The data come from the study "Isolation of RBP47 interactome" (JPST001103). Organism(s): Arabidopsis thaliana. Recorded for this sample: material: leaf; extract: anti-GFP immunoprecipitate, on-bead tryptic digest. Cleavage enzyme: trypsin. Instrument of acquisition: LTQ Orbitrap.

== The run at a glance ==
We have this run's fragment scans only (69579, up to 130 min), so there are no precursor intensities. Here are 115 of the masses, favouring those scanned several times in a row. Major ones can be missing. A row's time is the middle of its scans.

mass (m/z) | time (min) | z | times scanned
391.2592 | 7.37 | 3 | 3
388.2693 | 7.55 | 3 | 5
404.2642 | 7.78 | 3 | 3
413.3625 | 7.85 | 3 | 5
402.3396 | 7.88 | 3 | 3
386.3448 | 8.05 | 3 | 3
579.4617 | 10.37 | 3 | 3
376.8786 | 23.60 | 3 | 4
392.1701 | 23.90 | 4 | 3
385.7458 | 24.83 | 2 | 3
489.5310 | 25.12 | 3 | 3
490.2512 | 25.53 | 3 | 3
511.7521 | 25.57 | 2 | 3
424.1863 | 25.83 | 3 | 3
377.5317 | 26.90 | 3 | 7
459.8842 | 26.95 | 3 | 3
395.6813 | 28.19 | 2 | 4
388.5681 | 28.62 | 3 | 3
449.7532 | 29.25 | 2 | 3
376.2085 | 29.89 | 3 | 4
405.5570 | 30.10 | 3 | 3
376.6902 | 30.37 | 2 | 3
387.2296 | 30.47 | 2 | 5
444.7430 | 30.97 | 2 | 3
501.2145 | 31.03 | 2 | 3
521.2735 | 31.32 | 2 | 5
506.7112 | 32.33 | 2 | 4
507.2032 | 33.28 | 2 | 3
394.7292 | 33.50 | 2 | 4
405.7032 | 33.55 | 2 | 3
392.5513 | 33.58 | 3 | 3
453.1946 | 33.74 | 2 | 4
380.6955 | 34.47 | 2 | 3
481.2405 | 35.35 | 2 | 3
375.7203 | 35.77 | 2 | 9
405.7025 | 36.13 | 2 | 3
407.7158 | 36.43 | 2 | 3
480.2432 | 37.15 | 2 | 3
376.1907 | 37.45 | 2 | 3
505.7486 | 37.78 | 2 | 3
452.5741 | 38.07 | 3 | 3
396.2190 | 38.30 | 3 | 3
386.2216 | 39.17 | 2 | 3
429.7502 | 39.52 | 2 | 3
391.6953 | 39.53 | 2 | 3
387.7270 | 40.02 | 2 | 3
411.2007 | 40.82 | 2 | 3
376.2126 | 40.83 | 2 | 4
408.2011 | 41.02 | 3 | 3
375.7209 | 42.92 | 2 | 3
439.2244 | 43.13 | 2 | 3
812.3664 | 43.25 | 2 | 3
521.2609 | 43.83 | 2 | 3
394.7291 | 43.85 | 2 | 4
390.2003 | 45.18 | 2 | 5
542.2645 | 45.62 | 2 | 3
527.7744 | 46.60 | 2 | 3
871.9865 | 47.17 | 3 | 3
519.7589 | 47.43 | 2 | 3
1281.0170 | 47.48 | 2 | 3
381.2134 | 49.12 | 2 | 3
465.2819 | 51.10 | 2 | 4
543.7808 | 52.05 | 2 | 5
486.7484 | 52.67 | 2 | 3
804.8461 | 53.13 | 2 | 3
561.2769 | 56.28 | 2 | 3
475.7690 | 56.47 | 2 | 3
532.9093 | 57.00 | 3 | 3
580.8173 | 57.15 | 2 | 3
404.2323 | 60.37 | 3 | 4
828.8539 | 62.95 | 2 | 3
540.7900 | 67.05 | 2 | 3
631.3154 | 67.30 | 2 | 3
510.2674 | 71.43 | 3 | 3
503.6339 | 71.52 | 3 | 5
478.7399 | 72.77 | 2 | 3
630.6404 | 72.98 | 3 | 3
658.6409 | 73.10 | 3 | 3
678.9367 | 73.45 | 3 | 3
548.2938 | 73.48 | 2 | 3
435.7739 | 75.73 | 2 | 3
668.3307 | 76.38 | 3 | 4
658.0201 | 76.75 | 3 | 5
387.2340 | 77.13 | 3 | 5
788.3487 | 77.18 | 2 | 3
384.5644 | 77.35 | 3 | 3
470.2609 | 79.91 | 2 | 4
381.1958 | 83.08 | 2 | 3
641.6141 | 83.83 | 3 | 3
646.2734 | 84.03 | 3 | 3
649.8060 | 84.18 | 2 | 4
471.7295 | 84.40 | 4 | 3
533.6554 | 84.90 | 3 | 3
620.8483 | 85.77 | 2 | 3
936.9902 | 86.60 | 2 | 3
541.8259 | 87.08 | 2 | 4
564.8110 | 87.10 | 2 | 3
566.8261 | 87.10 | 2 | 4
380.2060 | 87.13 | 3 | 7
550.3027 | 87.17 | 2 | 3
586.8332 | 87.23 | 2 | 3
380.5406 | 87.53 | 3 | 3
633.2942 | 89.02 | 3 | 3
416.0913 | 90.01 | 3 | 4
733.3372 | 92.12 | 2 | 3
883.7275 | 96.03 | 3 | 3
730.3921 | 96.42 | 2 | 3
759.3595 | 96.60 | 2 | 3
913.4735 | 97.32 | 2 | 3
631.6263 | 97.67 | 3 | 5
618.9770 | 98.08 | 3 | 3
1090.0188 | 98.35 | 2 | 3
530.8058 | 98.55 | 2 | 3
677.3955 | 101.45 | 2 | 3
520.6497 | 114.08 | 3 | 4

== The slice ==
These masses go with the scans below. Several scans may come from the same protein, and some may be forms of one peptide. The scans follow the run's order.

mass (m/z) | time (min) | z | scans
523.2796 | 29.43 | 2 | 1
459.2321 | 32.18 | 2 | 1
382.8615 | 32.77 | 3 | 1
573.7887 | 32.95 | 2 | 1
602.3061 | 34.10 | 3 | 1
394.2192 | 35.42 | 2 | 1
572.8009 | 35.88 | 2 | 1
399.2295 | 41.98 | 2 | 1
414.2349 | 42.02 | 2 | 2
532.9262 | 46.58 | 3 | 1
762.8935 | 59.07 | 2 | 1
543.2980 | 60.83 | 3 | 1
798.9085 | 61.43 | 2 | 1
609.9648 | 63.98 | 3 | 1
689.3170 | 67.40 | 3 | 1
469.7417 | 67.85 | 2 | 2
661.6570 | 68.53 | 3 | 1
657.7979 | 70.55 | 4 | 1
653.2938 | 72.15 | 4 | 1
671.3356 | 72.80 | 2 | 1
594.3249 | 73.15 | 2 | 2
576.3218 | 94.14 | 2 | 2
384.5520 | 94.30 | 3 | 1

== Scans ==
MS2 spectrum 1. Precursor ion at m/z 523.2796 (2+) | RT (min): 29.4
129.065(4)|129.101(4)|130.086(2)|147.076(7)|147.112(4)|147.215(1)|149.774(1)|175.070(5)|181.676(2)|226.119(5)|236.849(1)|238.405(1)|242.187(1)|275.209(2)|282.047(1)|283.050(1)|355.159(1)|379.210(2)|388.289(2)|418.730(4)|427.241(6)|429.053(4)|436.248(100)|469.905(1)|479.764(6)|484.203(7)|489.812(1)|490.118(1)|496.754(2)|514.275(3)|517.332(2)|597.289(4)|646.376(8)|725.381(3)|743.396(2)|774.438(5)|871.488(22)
Call: SSPQEEIKK, 99%
Source protein: SH3 domain-containing protein 1 (SH3P1, Q9C865)
Ions assigned:
y1 +K 147.112
y2 +K 275.209
y3 +I 388.289
y4 +E 517.332
y5 +E 646.376
y6 +Q 774.438
y7 +P 871.488
y7 2+ 436.248
y8 2+ +S 479.764
b2 +SS 175.070
y1-H2O 129.101
y1-NH3 130.086
y6-NH3 2+ 379.210
y7-H2O 2+ 427.241
a2 147.076
p-H2O 2+ 514.275
internal-PQ 226.119
internal-IK 242.187
internal-PQE 355.159
internal-PQEE 484.203
internal-PQEEI 597.289
internal-PQEEIK 725.381

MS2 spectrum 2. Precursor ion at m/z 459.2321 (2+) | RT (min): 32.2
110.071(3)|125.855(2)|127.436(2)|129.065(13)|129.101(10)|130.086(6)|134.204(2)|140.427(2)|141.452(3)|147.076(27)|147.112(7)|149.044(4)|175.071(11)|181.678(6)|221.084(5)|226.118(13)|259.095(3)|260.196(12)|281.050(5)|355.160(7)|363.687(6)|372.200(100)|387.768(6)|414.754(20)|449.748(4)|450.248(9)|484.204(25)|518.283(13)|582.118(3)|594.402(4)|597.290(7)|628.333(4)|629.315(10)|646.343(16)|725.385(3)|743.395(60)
Against scan 1, the neutral mass is about 128.09 Da lighter. Recurring here: that scan's b2 and y1. Moved by the same mass, divided by the ion's charge: scan 1's y3 to 260.196 (y2 here), y5 to 518.283 (y4 here), y6 to 646.343 (y5 here), y7 to 743.395 (y6 here), y7 2+ to 372.200 (y6 2+ here).
Call: SSPQEEIK, 99%
Source protein: SH3 domain-containing protein 1 (SH3P1, Q9C865)
Ions assigned:
y1 +K 147.112
y2 +I 260.196
y4 +EE 518.283
y5 +Q 646.343
y6 +P 743.395
y6 2+ 372.200
b2 +SS 175.071
y1-H2O 129.101
y1-NH3 130.086
y5-H2O 628.333
y5-NH3 629.315
y6-H2O 725.385
y6-NH3 2+ 363.687
a2 147.076
internal-PQ 226.118
internal-EE 259.095
internal-PQE 355.160
internal-PQEE 484.204
internal-PQEEI 597.290

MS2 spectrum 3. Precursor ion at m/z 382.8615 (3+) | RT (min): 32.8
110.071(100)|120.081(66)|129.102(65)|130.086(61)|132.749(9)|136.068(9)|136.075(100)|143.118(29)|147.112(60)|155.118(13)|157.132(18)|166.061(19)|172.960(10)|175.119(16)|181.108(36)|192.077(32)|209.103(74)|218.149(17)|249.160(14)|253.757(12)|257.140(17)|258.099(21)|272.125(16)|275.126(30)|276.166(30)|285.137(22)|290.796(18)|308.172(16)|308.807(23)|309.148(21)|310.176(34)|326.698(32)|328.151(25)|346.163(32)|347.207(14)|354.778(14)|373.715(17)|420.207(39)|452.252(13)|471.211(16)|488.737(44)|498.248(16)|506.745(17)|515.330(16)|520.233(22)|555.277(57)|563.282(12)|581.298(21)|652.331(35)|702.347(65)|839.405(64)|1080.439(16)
Call: VAHHFGTSYK, 99%
Source protein: SH3 domain-containing protein 1 (SH3P1, Q9C865)
Ions assigned:
y1 +K 147.112
y2 +Y 310.176
y5 +GTS 555.277
y6 +F 702.347
y7 +H 839.405
y7 2+ 420.207
y8 2+ +H 488.737
b3 +VAH 308.172
y1-H2O 129.102
y1-NH3 130.086
a2 143.118
internal-AH-CO 181.108
internal-AH 209.103
internal-HF-CO 257.140
internal-HH 275.126
internal-HF 285.137
internal-AHH 346.163
immonium H 110.071
immonium F 120.081
immonium Y 136.075

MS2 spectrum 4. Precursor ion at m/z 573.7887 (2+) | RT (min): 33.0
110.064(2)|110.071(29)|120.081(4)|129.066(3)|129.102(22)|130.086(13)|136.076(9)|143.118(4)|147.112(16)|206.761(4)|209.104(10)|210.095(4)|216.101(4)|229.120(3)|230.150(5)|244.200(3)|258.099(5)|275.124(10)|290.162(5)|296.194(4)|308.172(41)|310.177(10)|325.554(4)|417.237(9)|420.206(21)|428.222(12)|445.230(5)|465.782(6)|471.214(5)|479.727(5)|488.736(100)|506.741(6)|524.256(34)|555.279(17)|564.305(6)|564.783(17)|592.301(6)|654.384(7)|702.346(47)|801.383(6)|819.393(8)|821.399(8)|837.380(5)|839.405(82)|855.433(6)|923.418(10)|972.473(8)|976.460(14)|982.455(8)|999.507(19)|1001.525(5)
Same neutral mass as scan 3, at another charge and at about the same time. Recurring here: that scan's b3, y1, y2, y5, y6, y7, y7 2+ and y8 2+.
Call: VAHHFGTSYK, 99%
Source protein: SH3 domain-containing protein 1 (SH3P1, Q9C865)
Ions assigned:
y1 +K 147.112
y2 +Y 310.177
y5 +GTS 555.279
y6 +F 702.346
y7 +H 839.405
y7 2+ 420.206
y8 +H 976.460
y8 2+ 488.736
y9 2+ +A 524.256
b3 +VAH 308.172
b4 +H 445.230
b5 +F 592.301
y1-H2O 129.102
y1-NH3 130.086
y7-H2O 821.399
y8-H2O 2+ 479.727
b3-H2O 290.162
b8-H2O 819.393
b9-H2O 982.455
a2 143.118
a4 417.237
a5 564.305
p-H2O 2+ 564.783
internal-AH 209.104
internal-HH 275.124
immonium H 110.071
immonium F 120.081
immonium Y 136.076

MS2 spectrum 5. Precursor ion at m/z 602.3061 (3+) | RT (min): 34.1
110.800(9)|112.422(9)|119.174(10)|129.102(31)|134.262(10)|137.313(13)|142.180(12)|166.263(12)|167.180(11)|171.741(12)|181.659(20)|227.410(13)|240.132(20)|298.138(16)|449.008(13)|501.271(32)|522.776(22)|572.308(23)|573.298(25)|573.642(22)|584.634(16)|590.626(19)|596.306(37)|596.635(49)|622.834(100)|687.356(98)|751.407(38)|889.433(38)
Call: SSEKETVTPTSERPTR, 90%
Source protein: DEK domain-containing chromatin-associated protein 2 (DEK2, Q84JB7)
Ions assigned:
y9 2+ 522.776
y10 2+ +V 572.308
y11 2+ +T 622.834
y12 2+ +E 687.356
y13 2+ +K 751.407
y13 3+ 501.271
y15 3+ +SE 573.298
p-H2O 3+ 596.306
p-NH3 3+ 596.635

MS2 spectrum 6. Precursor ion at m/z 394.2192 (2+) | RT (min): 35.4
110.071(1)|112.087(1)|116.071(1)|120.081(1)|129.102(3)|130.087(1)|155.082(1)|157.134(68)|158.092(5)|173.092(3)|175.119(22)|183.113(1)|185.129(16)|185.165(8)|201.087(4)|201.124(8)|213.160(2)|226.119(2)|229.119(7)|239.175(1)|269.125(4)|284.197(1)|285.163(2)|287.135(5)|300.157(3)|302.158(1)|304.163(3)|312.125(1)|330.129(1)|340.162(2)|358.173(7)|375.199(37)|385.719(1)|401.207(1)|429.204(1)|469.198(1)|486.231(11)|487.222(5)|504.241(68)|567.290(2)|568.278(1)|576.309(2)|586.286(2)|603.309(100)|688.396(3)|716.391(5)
Call: ALVEAER, 99%
Source protein: SH3 domain-containing protein 1 (SH3P1, Q9C865)
Ions assigned:
y1 +R 175.119
y2 +E 304.163
y3 +A 375.199
y4 +E 504.241
y5 +V 603.309
y5 2+ 302.158
y6 +L 716.391
b2 +AL 185.129
b3 +V 284.197
y1-NH3 158.092
y2-NH3 287.135
y3-NH3 358.173
y4-H2O 486.231
y5-NH3 586.286
a2 157.134
internal-EA-CO 173.092
internal-LV-CO 185.165
internal-EA 201.087
internal-VE-CO 201.124
internal-LV 213.160
internal-VE 229.119
internal-VEA 300.157
internal-EAE 330.129
immonium R-NH3 112.087

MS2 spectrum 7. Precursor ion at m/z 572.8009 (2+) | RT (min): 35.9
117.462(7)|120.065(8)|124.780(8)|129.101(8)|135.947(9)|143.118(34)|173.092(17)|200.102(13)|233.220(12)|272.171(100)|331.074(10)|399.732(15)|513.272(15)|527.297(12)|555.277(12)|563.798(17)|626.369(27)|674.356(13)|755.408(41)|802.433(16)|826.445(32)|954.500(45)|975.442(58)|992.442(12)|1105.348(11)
Call: LRQEVEAQAT, 99%
Source protein: SH3 domain-containing protein 1 (SH3P1, Q9C865)
Ions assigned:
y1 +T 120.065
b4 527.297
b5 +V 626.369
b6 +E 755.408
b7 +A 826.445
b8 +Q 954.500
b9 2+ +A 513.272
y2-H2O 173.092
p-H2O 2+ 563.798

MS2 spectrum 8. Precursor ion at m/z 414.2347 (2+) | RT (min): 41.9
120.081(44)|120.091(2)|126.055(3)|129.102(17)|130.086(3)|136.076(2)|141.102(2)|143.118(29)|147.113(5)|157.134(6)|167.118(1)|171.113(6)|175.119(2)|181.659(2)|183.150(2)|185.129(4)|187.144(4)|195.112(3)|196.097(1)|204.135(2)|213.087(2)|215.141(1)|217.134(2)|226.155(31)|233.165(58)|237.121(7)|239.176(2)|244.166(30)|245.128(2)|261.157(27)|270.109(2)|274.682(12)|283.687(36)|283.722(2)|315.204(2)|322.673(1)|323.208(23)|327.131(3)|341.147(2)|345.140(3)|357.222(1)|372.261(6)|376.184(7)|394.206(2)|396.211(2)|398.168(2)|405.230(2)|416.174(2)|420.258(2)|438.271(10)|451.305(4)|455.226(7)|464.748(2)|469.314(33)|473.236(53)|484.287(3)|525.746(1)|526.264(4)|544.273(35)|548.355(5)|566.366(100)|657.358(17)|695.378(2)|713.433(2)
Call: GLLGPENK, 95%
Source protein: LRR receptor-like serine/threonine-protein kinase EFR (EFR, C0LGT6)
Ions assigned:
y1 +K 147.113
y2 +N 261.157
y5 +GPE 544.273
y6 +L 657.358
b2 +GL 171.113
b5 +LGP 438.271
y1-H2O 129.102
y1-NH3 130.086
y5-H2O 526.264
b4-H2O 323.208
b5-H2O 420.258
a2 143.118
p-H2O 2+ 405.230
internal-PEN 341.147
internal-GPEN 398.168

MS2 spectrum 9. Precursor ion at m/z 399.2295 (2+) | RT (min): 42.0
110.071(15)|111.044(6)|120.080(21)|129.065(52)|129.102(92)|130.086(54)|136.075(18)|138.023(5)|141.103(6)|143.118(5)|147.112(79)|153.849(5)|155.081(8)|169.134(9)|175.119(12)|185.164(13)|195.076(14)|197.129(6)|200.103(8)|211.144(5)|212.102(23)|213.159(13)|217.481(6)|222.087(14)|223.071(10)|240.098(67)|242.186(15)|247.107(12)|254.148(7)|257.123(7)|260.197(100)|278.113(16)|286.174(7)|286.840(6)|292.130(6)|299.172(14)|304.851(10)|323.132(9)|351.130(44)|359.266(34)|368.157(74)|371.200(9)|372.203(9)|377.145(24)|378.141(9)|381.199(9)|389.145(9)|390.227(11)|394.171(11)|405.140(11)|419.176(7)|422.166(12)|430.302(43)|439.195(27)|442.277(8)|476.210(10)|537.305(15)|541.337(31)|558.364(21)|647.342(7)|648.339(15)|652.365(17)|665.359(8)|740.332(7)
Call: (-17.03)-QQQAVLK, 99%
Source protein: SH3 domain-containing protein 1 (SH3P1, Q9C865)
Ions assigned:
y1 +K 147.112
y2 +L 260.197
y3 +V 359.266
y4 +A 430.302
y5 +Q 558.364
b2 +(-17.03)-QQ 240.098
b3 +Q 368.157
b4 +A 439.195
y1-H2O 129.102
y1-NH3 130.086
y2-H2O 242.186
y5-NH3 541.337
b2-H2O 222.087
b2-NH3 223.071
b3-NH3 351.130
b4-NH3 422.166
a2 212.102
p-H2O 2+ 390.227
internal-VL-CO 185.164
internal-QA 200.103
internal-VL 213.159
internal-QQ 257.123
internal-QAV 299.172

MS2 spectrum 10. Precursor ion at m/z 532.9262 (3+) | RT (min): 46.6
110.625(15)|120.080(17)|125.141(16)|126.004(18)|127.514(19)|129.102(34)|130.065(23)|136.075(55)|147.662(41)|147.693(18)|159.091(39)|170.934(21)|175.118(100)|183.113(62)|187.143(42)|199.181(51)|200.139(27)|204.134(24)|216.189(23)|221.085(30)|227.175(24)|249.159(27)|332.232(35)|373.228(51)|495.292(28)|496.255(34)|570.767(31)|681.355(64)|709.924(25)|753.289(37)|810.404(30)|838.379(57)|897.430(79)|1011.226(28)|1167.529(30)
Call: QVAGTGWSEGEYKGK, 99%
Source protein: SH3 domain-containing protein 1 (SH3P1, Q9C865)
Ions assigned:
y2 +GK 204.134
y3 +K 332.232
y4 +Y 495.292
y6 +GE 681.355
y7 +E 810.404
y8 +S 897.430
y10 2+ +GW 570.767
y1-H2O 129.102
b6-H2O 496.255
a2 200.139
immonium Y 136.075
immonium W 159.091

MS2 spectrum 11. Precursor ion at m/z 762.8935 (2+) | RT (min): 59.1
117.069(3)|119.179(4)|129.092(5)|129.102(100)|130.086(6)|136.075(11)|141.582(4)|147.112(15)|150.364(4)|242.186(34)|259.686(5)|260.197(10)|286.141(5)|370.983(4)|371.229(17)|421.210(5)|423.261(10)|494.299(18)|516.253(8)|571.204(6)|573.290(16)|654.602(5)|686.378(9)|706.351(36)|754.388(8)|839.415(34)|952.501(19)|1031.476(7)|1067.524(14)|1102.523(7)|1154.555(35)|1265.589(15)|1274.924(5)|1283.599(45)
Call: LKESDISEEAYIK, 99%
Source protein: SH3 domain-containing protein 1 (SH3P1, Q9C865)
Ions assigned:
y1 +K 147.112
y2 +I 260.197
y3 +Y 423.261
y4 +A 494.299
y7 +SEE 839.415
y8 +I 952.501
y9 +D 1067.524
y10 +S 1154.555
y11 +E 1283.599
y12 2+ +K 706.351
b2 +LK 242.186
b3 +E 371.229
b5 +SD 573.290
b6 +I 686.378
b9 +SEE 1031.476
b9 2+ 516.253
b10 +A 1102.523
b11 +Y 1265.589
y1-H2O 129.102
y1-NH3 130.086
p-NH3 2+ 754.388
immonium Y 136.075

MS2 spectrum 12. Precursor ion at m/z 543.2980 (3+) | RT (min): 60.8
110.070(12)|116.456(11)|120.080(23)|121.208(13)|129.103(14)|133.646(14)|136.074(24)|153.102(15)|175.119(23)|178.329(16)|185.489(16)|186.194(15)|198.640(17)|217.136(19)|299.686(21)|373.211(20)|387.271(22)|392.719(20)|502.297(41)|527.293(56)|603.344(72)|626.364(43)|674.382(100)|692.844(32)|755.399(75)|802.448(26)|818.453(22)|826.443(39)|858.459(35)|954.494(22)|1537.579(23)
Compared with scan 7, the neutral mass is about 483.28 Da heavier. Shared peaks include that scan's b4, b5, b6, b7 and b8. Shifted by that mass: that scan's y1 to 603.344 (y5 here).
Call: LRQEVEAQATDVLR, 99%
Source protein: SH3 domain-containing protein 1 (SH3P1, Q9C865)
Ions assigned:
y1 +R 175.119
y3 +VL 387.271
y4 +D 502.297
y5 +T 603.344
y6 +A 674.382
y7 +Q 802.448
b4 527.293
b5 +V 626.364
b6 +E 755.399
b7 +A 826.443
b8 +Q 954.494
y7-H2O 2+ 392.719

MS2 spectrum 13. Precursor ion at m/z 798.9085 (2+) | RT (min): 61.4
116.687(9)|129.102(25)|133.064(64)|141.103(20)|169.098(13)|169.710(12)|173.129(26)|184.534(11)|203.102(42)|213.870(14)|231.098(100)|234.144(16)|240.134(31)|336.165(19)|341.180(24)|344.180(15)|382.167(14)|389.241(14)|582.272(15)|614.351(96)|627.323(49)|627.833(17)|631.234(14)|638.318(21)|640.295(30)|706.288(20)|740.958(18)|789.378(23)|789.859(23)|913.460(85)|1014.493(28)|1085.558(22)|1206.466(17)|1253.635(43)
Call: TEIPAATPSDPQLKE, 99%
Source protein: Probable NADH dehydrogenase [ubiquinone] 1 alpha subcomplex subunit 5, mitochondrial (At5g52840, Q9FLX7)
Ions assigned:
y3 +LKE 389.241
y5 +PQ 614.351
y8 +PSD 913.460
y9 +T 1014.493
y10 +A 1085.558
y12 +PA 1253.635
y12 2+ 627.323
b2 +TE 231.098
b3 +I 344.180
a2 203.102
internal-PA-CO 141.103
internal-PA 169.098
internal-PAA 240.134
internal-PAAT 341.180
internal-PSDPQL 638.318

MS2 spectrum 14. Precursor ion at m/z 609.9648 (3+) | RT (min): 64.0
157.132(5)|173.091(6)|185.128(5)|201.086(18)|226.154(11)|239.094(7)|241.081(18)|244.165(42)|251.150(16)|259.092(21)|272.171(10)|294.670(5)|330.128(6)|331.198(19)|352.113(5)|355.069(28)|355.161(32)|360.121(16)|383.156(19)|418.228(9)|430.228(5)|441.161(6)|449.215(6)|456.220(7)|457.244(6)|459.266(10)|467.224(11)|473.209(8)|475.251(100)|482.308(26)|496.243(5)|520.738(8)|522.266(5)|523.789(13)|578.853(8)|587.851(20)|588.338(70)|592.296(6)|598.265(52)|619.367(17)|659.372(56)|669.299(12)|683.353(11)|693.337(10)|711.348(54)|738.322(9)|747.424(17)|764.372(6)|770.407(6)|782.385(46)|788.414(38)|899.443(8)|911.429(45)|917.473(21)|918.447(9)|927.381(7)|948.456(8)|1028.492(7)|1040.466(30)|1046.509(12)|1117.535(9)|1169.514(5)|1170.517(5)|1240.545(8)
Call: LHSEMIAEEEAIGSSPK, 98%
Source protein: SH3 domain-containing protein 1 (SH3P1, Q9C865)
Ions assigned:
y2 +PK 244.165
y3 +S 331.198
y4 +S 418.228
y5 +G 475.251
y6 +I 588.338
y6 2+ 294.670
y7 +A 659.372
y8 +E 788.414
y10 +EE 1046.509
y11 +A 1117.535
b2 +LH 251.150
b4 +SE 467.224
b5 +M 598.265
b6 +I 711.348
b7 +A 782.385
b8 +E 911.429
b8 2+ 456.220
b9 +E 1040.466
b9 2+ 520.738
b10 +E 1169.514
b11 +A 1240.545
y2-H2O 226.154
y5-H2O 457.244
y8-H2O 770.407
y9-H2O 899.443
y10-H2O 1028.492
b4-H2O 449.215
b6-H2O 693.337
b7-H2O 764.372
a6 683.353
internal-IA-CO 157.132
internal-AE-CO 173.091
internal-IA 185.128
internal-AE 201.086
internal-EE-H2O 241.081
internal-EE 259.092
internal-AEE 330.128
b10 13C 1170.517

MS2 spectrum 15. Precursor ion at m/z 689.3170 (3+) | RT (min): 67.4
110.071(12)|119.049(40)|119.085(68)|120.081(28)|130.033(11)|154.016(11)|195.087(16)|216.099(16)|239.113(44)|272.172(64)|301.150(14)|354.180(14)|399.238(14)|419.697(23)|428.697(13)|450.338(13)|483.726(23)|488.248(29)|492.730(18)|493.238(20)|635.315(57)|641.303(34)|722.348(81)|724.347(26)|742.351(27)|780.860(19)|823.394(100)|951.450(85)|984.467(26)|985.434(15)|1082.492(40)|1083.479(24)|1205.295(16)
Call: HTPGTFTNQMQTSFSEPR, 99%
Source protein: Small ribosomal subunit protein uS2z (RPSaA, Q08682) (or a close relative)
Ions assigned:
y2 +PR 272.172
y4 +SE 488.248
y5 +F 635.315
y6 +S 722.348
y7 +T 823.394
y8 +Q 951.450
y9 +M 1082.492
b2 +HT 239.113
b6 641.303
b7 +T 742.351
b8 2+ +N 428.697
b9 2+ +Q 492.730
b7-H2O 724.347
b8-H2O 2+ 419.697
b9-H2O 2+ 483.726
internal-TN 216.099
immonium H 110.071
immonium F 120.081

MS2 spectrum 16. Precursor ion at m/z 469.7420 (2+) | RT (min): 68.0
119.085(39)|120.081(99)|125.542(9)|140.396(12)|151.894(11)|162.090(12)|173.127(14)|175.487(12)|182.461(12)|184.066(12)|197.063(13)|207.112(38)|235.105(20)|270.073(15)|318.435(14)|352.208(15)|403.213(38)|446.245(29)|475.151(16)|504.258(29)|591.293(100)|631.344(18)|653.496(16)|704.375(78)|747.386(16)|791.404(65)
Call: FSLSTPMR, 99%
Source protein: DEK domain-containing chromatin-associated protein 2 (DEK2, Q84JB7)
Ions assigned:
y3 +PMR 403.213
y4 +T 504.258
y5 +S 591.293
y6 +L 704.375
y7 +S 791.404
b2 +FS 235.105
a2 207.112
immonium F 120.081

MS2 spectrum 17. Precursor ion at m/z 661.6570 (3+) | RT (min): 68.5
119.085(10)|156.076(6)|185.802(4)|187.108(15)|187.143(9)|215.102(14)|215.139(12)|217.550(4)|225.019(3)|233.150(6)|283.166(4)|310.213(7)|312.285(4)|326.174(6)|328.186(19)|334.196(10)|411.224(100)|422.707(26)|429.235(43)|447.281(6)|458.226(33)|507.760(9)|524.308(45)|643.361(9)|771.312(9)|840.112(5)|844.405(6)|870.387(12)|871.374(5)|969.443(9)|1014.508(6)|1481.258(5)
Call: HLGHVNADAVVVDEEELH, 90%
Source protein: SH3 domain-containing protein 1 (SH3P1, Q9C865)
Ions assigned:
y1 +H 156.076
y6 771.312
y7 +V 870.387
y8 +V 969.443
b8 844.405
b8 2+ 422.707
b9 2+ +A 458.226
b10 +V 1014.508
b10 2+ 507.760

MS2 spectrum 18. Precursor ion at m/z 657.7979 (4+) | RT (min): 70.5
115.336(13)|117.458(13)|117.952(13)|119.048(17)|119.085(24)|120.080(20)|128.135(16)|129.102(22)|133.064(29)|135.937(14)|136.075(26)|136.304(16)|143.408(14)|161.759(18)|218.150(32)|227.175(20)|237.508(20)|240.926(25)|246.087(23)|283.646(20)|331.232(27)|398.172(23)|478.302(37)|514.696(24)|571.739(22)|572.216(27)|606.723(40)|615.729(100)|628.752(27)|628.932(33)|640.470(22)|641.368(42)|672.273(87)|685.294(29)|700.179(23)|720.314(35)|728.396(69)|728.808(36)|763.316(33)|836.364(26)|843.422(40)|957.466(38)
Call: SN(+0.98)GSDDHHNHQLLSQNDSYFLAK, 80% / SNGSDDHHN(+0.98)HQLLSQNDSYFLAK, 5% / anything else, 15%
Source protein: SH3 domain-containing protein 1 (SH3P1, Q9C865)
Ions assigned for the leading candidate:
y2 +AK 218.150
y3 +L 331.232
y4 +F 478.302
y5 +Y 641.368
y6 +S 728.396
y7 +D 843.422
y8 +N 957.466
b11 2+ 615.729
b12 2+ +L 672.273
b13 2+ +L 728.808
b15 2+ +SQ 836.364
y1-H2O 129.102
b11-H2O 2+ 606.723
b14-H2O 2+ 763.316
internal-LL 227.175
internal-SYF 398.172
immonium F 120.080
immonium Y 136.075

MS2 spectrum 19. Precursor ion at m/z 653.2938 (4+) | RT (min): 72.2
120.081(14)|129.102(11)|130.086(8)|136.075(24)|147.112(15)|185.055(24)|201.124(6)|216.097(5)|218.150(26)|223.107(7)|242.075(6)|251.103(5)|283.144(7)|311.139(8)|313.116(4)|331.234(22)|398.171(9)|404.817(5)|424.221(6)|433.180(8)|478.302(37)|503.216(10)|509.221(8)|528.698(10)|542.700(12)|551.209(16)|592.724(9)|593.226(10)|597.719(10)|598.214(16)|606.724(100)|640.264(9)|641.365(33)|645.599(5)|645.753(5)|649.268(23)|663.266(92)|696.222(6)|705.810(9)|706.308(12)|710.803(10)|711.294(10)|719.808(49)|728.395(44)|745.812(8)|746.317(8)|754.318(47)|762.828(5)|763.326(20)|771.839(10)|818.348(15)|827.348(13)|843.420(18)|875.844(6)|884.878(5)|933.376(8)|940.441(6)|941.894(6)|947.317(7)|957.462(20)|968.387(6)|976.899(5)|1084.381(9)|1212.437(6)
Call: SN(-17.03)GSDDHHNHQLLSQNDSYFLAK, 65% / anything else, 35%
Source protein: SH3 domain-containing protein 1 (SH3P1, Q9C865), if the peptide is right
Ions assigned:
y1 +K 147.112
y2 +A 218.150
y3 +L 331.234
y4 +F 478.302
y5 +Y 641.365
y6 +S 728.395
y7 +D 843.420
y8 +N 957.462
b2 +SN(-17.03) 185.055
b3 +G 242.075
b7 696.222
b9 +HN 947.317
b10 +H 1084.381
b10 2+ 542.700
b11 +Q 1212.437
b11 2+ 606.724
b11 3+ 404.817
b12 2+ +L 663.266
b13 2+ +L 719.808
b14 2+ +S 763.326
b14 3+ 509.221
b15 2+ +Q 827.348
b17 2+ +ND 941.894
y1-H2O 129.102
y1-NH3 130.086
y2-NH3 201.124
y8-NH3 940.441
b11-H2O 2+ 597.719
b11-NH3 2+ 598.214
b13-H2O 2+ 710.803
b13-NH3 2+ 711.294
b14-H2O 2+ 754.318
b15-H2O 2+ 818.348
b17-NH3 2+ 933.376
b18-NH3 2+ 976.899
internal-SQ 216.097
internal-SY-CO 223.107
internal-SY 251.103
internal-YF-CO 283.144
internal-YF 311.139
internal-SYF 398.171
internal-YFL 424.221
immonium F 120.081
immonium Y 136.075

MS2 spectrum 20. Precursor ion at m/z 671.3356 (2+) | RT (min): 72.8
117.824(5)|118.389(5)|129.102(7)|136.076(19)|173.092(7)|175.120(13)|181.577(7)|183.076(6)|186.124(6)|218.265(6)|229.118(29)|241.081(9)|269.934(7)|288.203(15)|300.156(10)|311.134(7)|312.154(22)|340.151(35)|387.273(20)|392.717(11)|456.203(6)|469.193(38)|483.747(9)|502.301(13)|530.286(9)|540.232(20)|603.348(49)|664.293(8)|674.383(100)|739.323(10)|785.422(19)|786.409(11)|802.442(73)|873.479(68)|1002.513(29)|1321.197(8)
Relative to scan 12, the neutral mass is about 286.22 Da lighter. Recurring here: scan 12's y1, y3, y4, y5, y6 and y7. Shifted by that mass: that scan's b4 to 241.081 (b2 here), b5 to 340.151 (b3 here), b6 to 469.193 (b4 here), b7 to 540.232 (b5 here).
Call: (-17.03)-QEVEAQATDVLR, 99%
Source protein: SH3 domain-containing protein 1 (SH3P1, Q9C865)
Ions assigned:
y1 +R 175.120
y2 +L 288.203
y3 +V 387.273
y4 +D 502.301
y5 +T 603.348
y6 +A 674.383
y7 +Q 802.442
y8 +A 873.479
y9 +E 1002.513
b2 +(-17.03)-QE 241.081
b3 +V 340.151
b4 +E 469.193
b5 +A 540.232
b7 +QA 739.323
y7-NH3 785.422
y7-H2O 2+ 392.717
a3 312.154
internal-AT 173.092
internal-EV 229.118
internal-VEA 300.156

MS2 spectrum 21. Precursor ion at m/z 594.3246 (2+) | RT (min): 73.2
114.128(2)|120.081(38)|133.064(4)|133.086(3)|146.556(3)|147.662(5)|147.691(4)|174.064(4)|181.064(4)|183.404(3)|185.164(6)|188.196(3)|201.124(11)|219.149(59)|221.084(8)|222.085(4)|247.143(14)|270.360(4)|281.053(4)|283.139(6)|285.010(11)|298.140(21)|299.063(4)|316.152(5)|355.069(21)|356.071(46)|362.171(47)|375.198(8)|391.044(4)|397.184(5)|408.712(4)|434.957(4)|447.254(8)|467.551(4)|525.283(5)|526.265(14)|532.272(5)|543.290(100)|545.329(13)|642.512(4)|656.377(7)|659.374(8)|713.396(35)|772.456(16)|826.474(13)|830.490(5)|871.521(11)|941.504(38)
Call: FVDIGIPANNK, 99%
Source protein: Small ribosomal subunit protein uS2z (RPSaA, Q08682) (or a close relative)
Ions assigned:
y3 +NNK 375.198
y5 +PA 543.290
y6 +I 656.377
y7 +G 713.396
y8 +I 826.474
y9 +D 941.504
b2 +FV 247.143
b3 +D 362.171
b5 +IG 532.272
y5-NH3 526.265
a2 219.149
internal-PAN 283.139
internal-PANN 397.184
immonium F 120.081

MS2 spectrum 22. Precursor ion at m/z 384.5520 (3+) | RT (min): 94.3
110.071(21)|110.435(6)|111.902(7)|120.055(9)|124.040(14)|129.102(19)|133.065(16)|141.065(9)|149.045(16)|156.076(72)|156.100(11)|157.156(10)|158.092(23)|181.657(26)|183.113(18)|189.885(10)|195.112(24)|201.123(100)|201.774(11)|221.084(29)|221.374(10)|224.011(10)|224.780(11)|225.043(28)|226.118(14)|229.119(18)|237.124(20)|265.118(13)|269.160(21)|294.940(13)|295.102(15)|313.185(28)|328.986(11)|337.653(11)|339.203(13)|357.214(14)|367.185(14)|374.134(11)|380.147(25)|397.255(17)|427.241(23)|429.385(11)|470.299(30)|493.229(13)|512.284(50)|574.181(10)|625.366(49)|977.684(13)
Call: NALDILDKLH, 99%
Source protein: SH3 domain-containing protein 1 (SH3P1, Q9C865)
Ions assigned:
y1 +H 156.076
y2 +L 269.160
y3 +K 397.255
y4 +D 512.284
y5 +L 625.366
y5 2+ 313.185
y7 2+ +DI 427.241
a2 158.092
internal-LDK 357.214
internal-ILDK 470.299
immonium H 110.071

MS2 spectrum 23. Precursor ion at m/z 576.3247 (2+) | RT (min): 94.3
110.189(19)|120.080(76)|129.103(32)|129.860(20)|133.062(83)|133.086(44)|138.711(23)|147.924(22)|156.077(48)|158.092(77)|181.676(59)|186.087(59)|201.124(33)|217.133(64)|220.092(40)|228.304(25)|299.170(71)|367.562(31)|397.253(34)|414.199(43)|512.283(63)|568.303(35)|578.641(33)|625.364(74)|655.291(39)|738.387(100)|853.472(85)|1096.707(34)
The same neutral mass as scan 22, in a different charge state and at about the same time. Shared peaks include scan 22's y1, y3, y4 and y5.
Call: NALDILDKLH, 99%
Source protein: SH3 domain-containing protein 1 (SH3P1, Q9C865)
Ions assigned:
y1 +H 156.077
y3 +KL 397.253
y4 +D 512.283
y5 +L 625.364
y7 +DI 853.472
b2 +NA 186.087
b3 +L 299.170
b4 +D 414.199
a2 158.092

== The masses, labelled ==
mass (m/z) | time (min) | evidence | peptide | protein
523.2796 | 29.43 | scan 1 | SSPQEEIKK | SH3P1
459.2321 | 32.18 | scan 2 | SSPQEEIK | SH3P1
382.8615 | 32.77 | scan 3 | VAHHFGTSYK | SH3P1
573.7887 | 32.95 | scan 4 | VAHHFGTSYK | SH3P1
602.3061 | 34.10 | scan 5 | SSEKETVTPTSERPTR | DEK2
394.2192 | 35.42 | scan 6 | ALVEAER | SH3P1
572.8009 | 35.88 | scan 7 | LRQEVEAQAT | SH3P1
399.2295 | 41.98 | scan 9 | (-17.03)-QQQAVLK | SH3P1
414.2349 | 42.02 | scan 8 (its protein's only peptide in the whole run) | GLLGPENK | EFR (rests on one peptide)
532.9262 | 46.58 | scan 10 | QVAGTGWSEGEYKGK | SH3P1
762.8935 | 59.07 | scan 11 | LKESDISEEAYIK | SH3P1
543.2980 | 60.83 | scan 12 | LRQEVEAQATDVLR | SH3P1
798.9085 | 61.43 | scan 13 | TEIPAATPSDPQLKE | At5g52840
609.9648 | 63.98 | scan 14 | LHSEMIAEEEAIGSSPK | SH3P1
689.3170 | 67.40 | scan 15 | HTPGTFTNQMQTSFSEPR | RPSaA (or a close relative)
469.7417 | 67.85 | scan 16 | FSLSTPMR | DEK2
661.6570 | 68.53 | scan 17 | HLGHVNADAVVVDEEELH | SH3P1
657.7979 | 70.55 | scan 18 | SN(+0.98)GSDDHHNHQLLSQNDSYFLAK (site uncertain) | SH3P1
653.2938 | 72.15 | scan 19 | SN(-17.03)GSDDHHNHQLLSQNDSYFLAK (uncertain) | SH3P1, if the peptide is right
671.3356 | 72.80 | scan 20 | (-17.03)-QEVEAQATDVLR | SH3P1
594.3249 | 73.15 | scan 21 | FVDIGIPANNK | RPSaA (or a close relative)
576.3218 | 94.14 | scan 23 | NALDILDKLH | SH3P1
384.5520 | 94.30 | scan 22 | NALDILDKLH | SH3P1

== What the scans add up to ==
- Scans 1, 2, 3, 4, 6, 7, 9, 10, 11, 12, 14, 17, 18, 20, 22 and 23: 14 peptides of SH3 domain-containing protein 1 (SH3P1, Q9C865). These scans cover residues 18-42, 106-115, 158-171, 176-188, 231-237, 242-266, 341-372 and 397-411 of its 439 residues. Scan 19 may belong here too.
- Scans 5 and 16: 2 peptides of DEK domain-containing chromatin-associated protein 2 (DEK2, Q84JB7). These scans cover residues 88-103 and 111-118 of its 530 residues.
- Scans 15 and 21: 2 peptides of Small ribosomal subunit protein uS2z (RPSaA, Q08682). These scans cover residues 107-124 and 160-170 of its 298 residues. Each could also come from a close relative.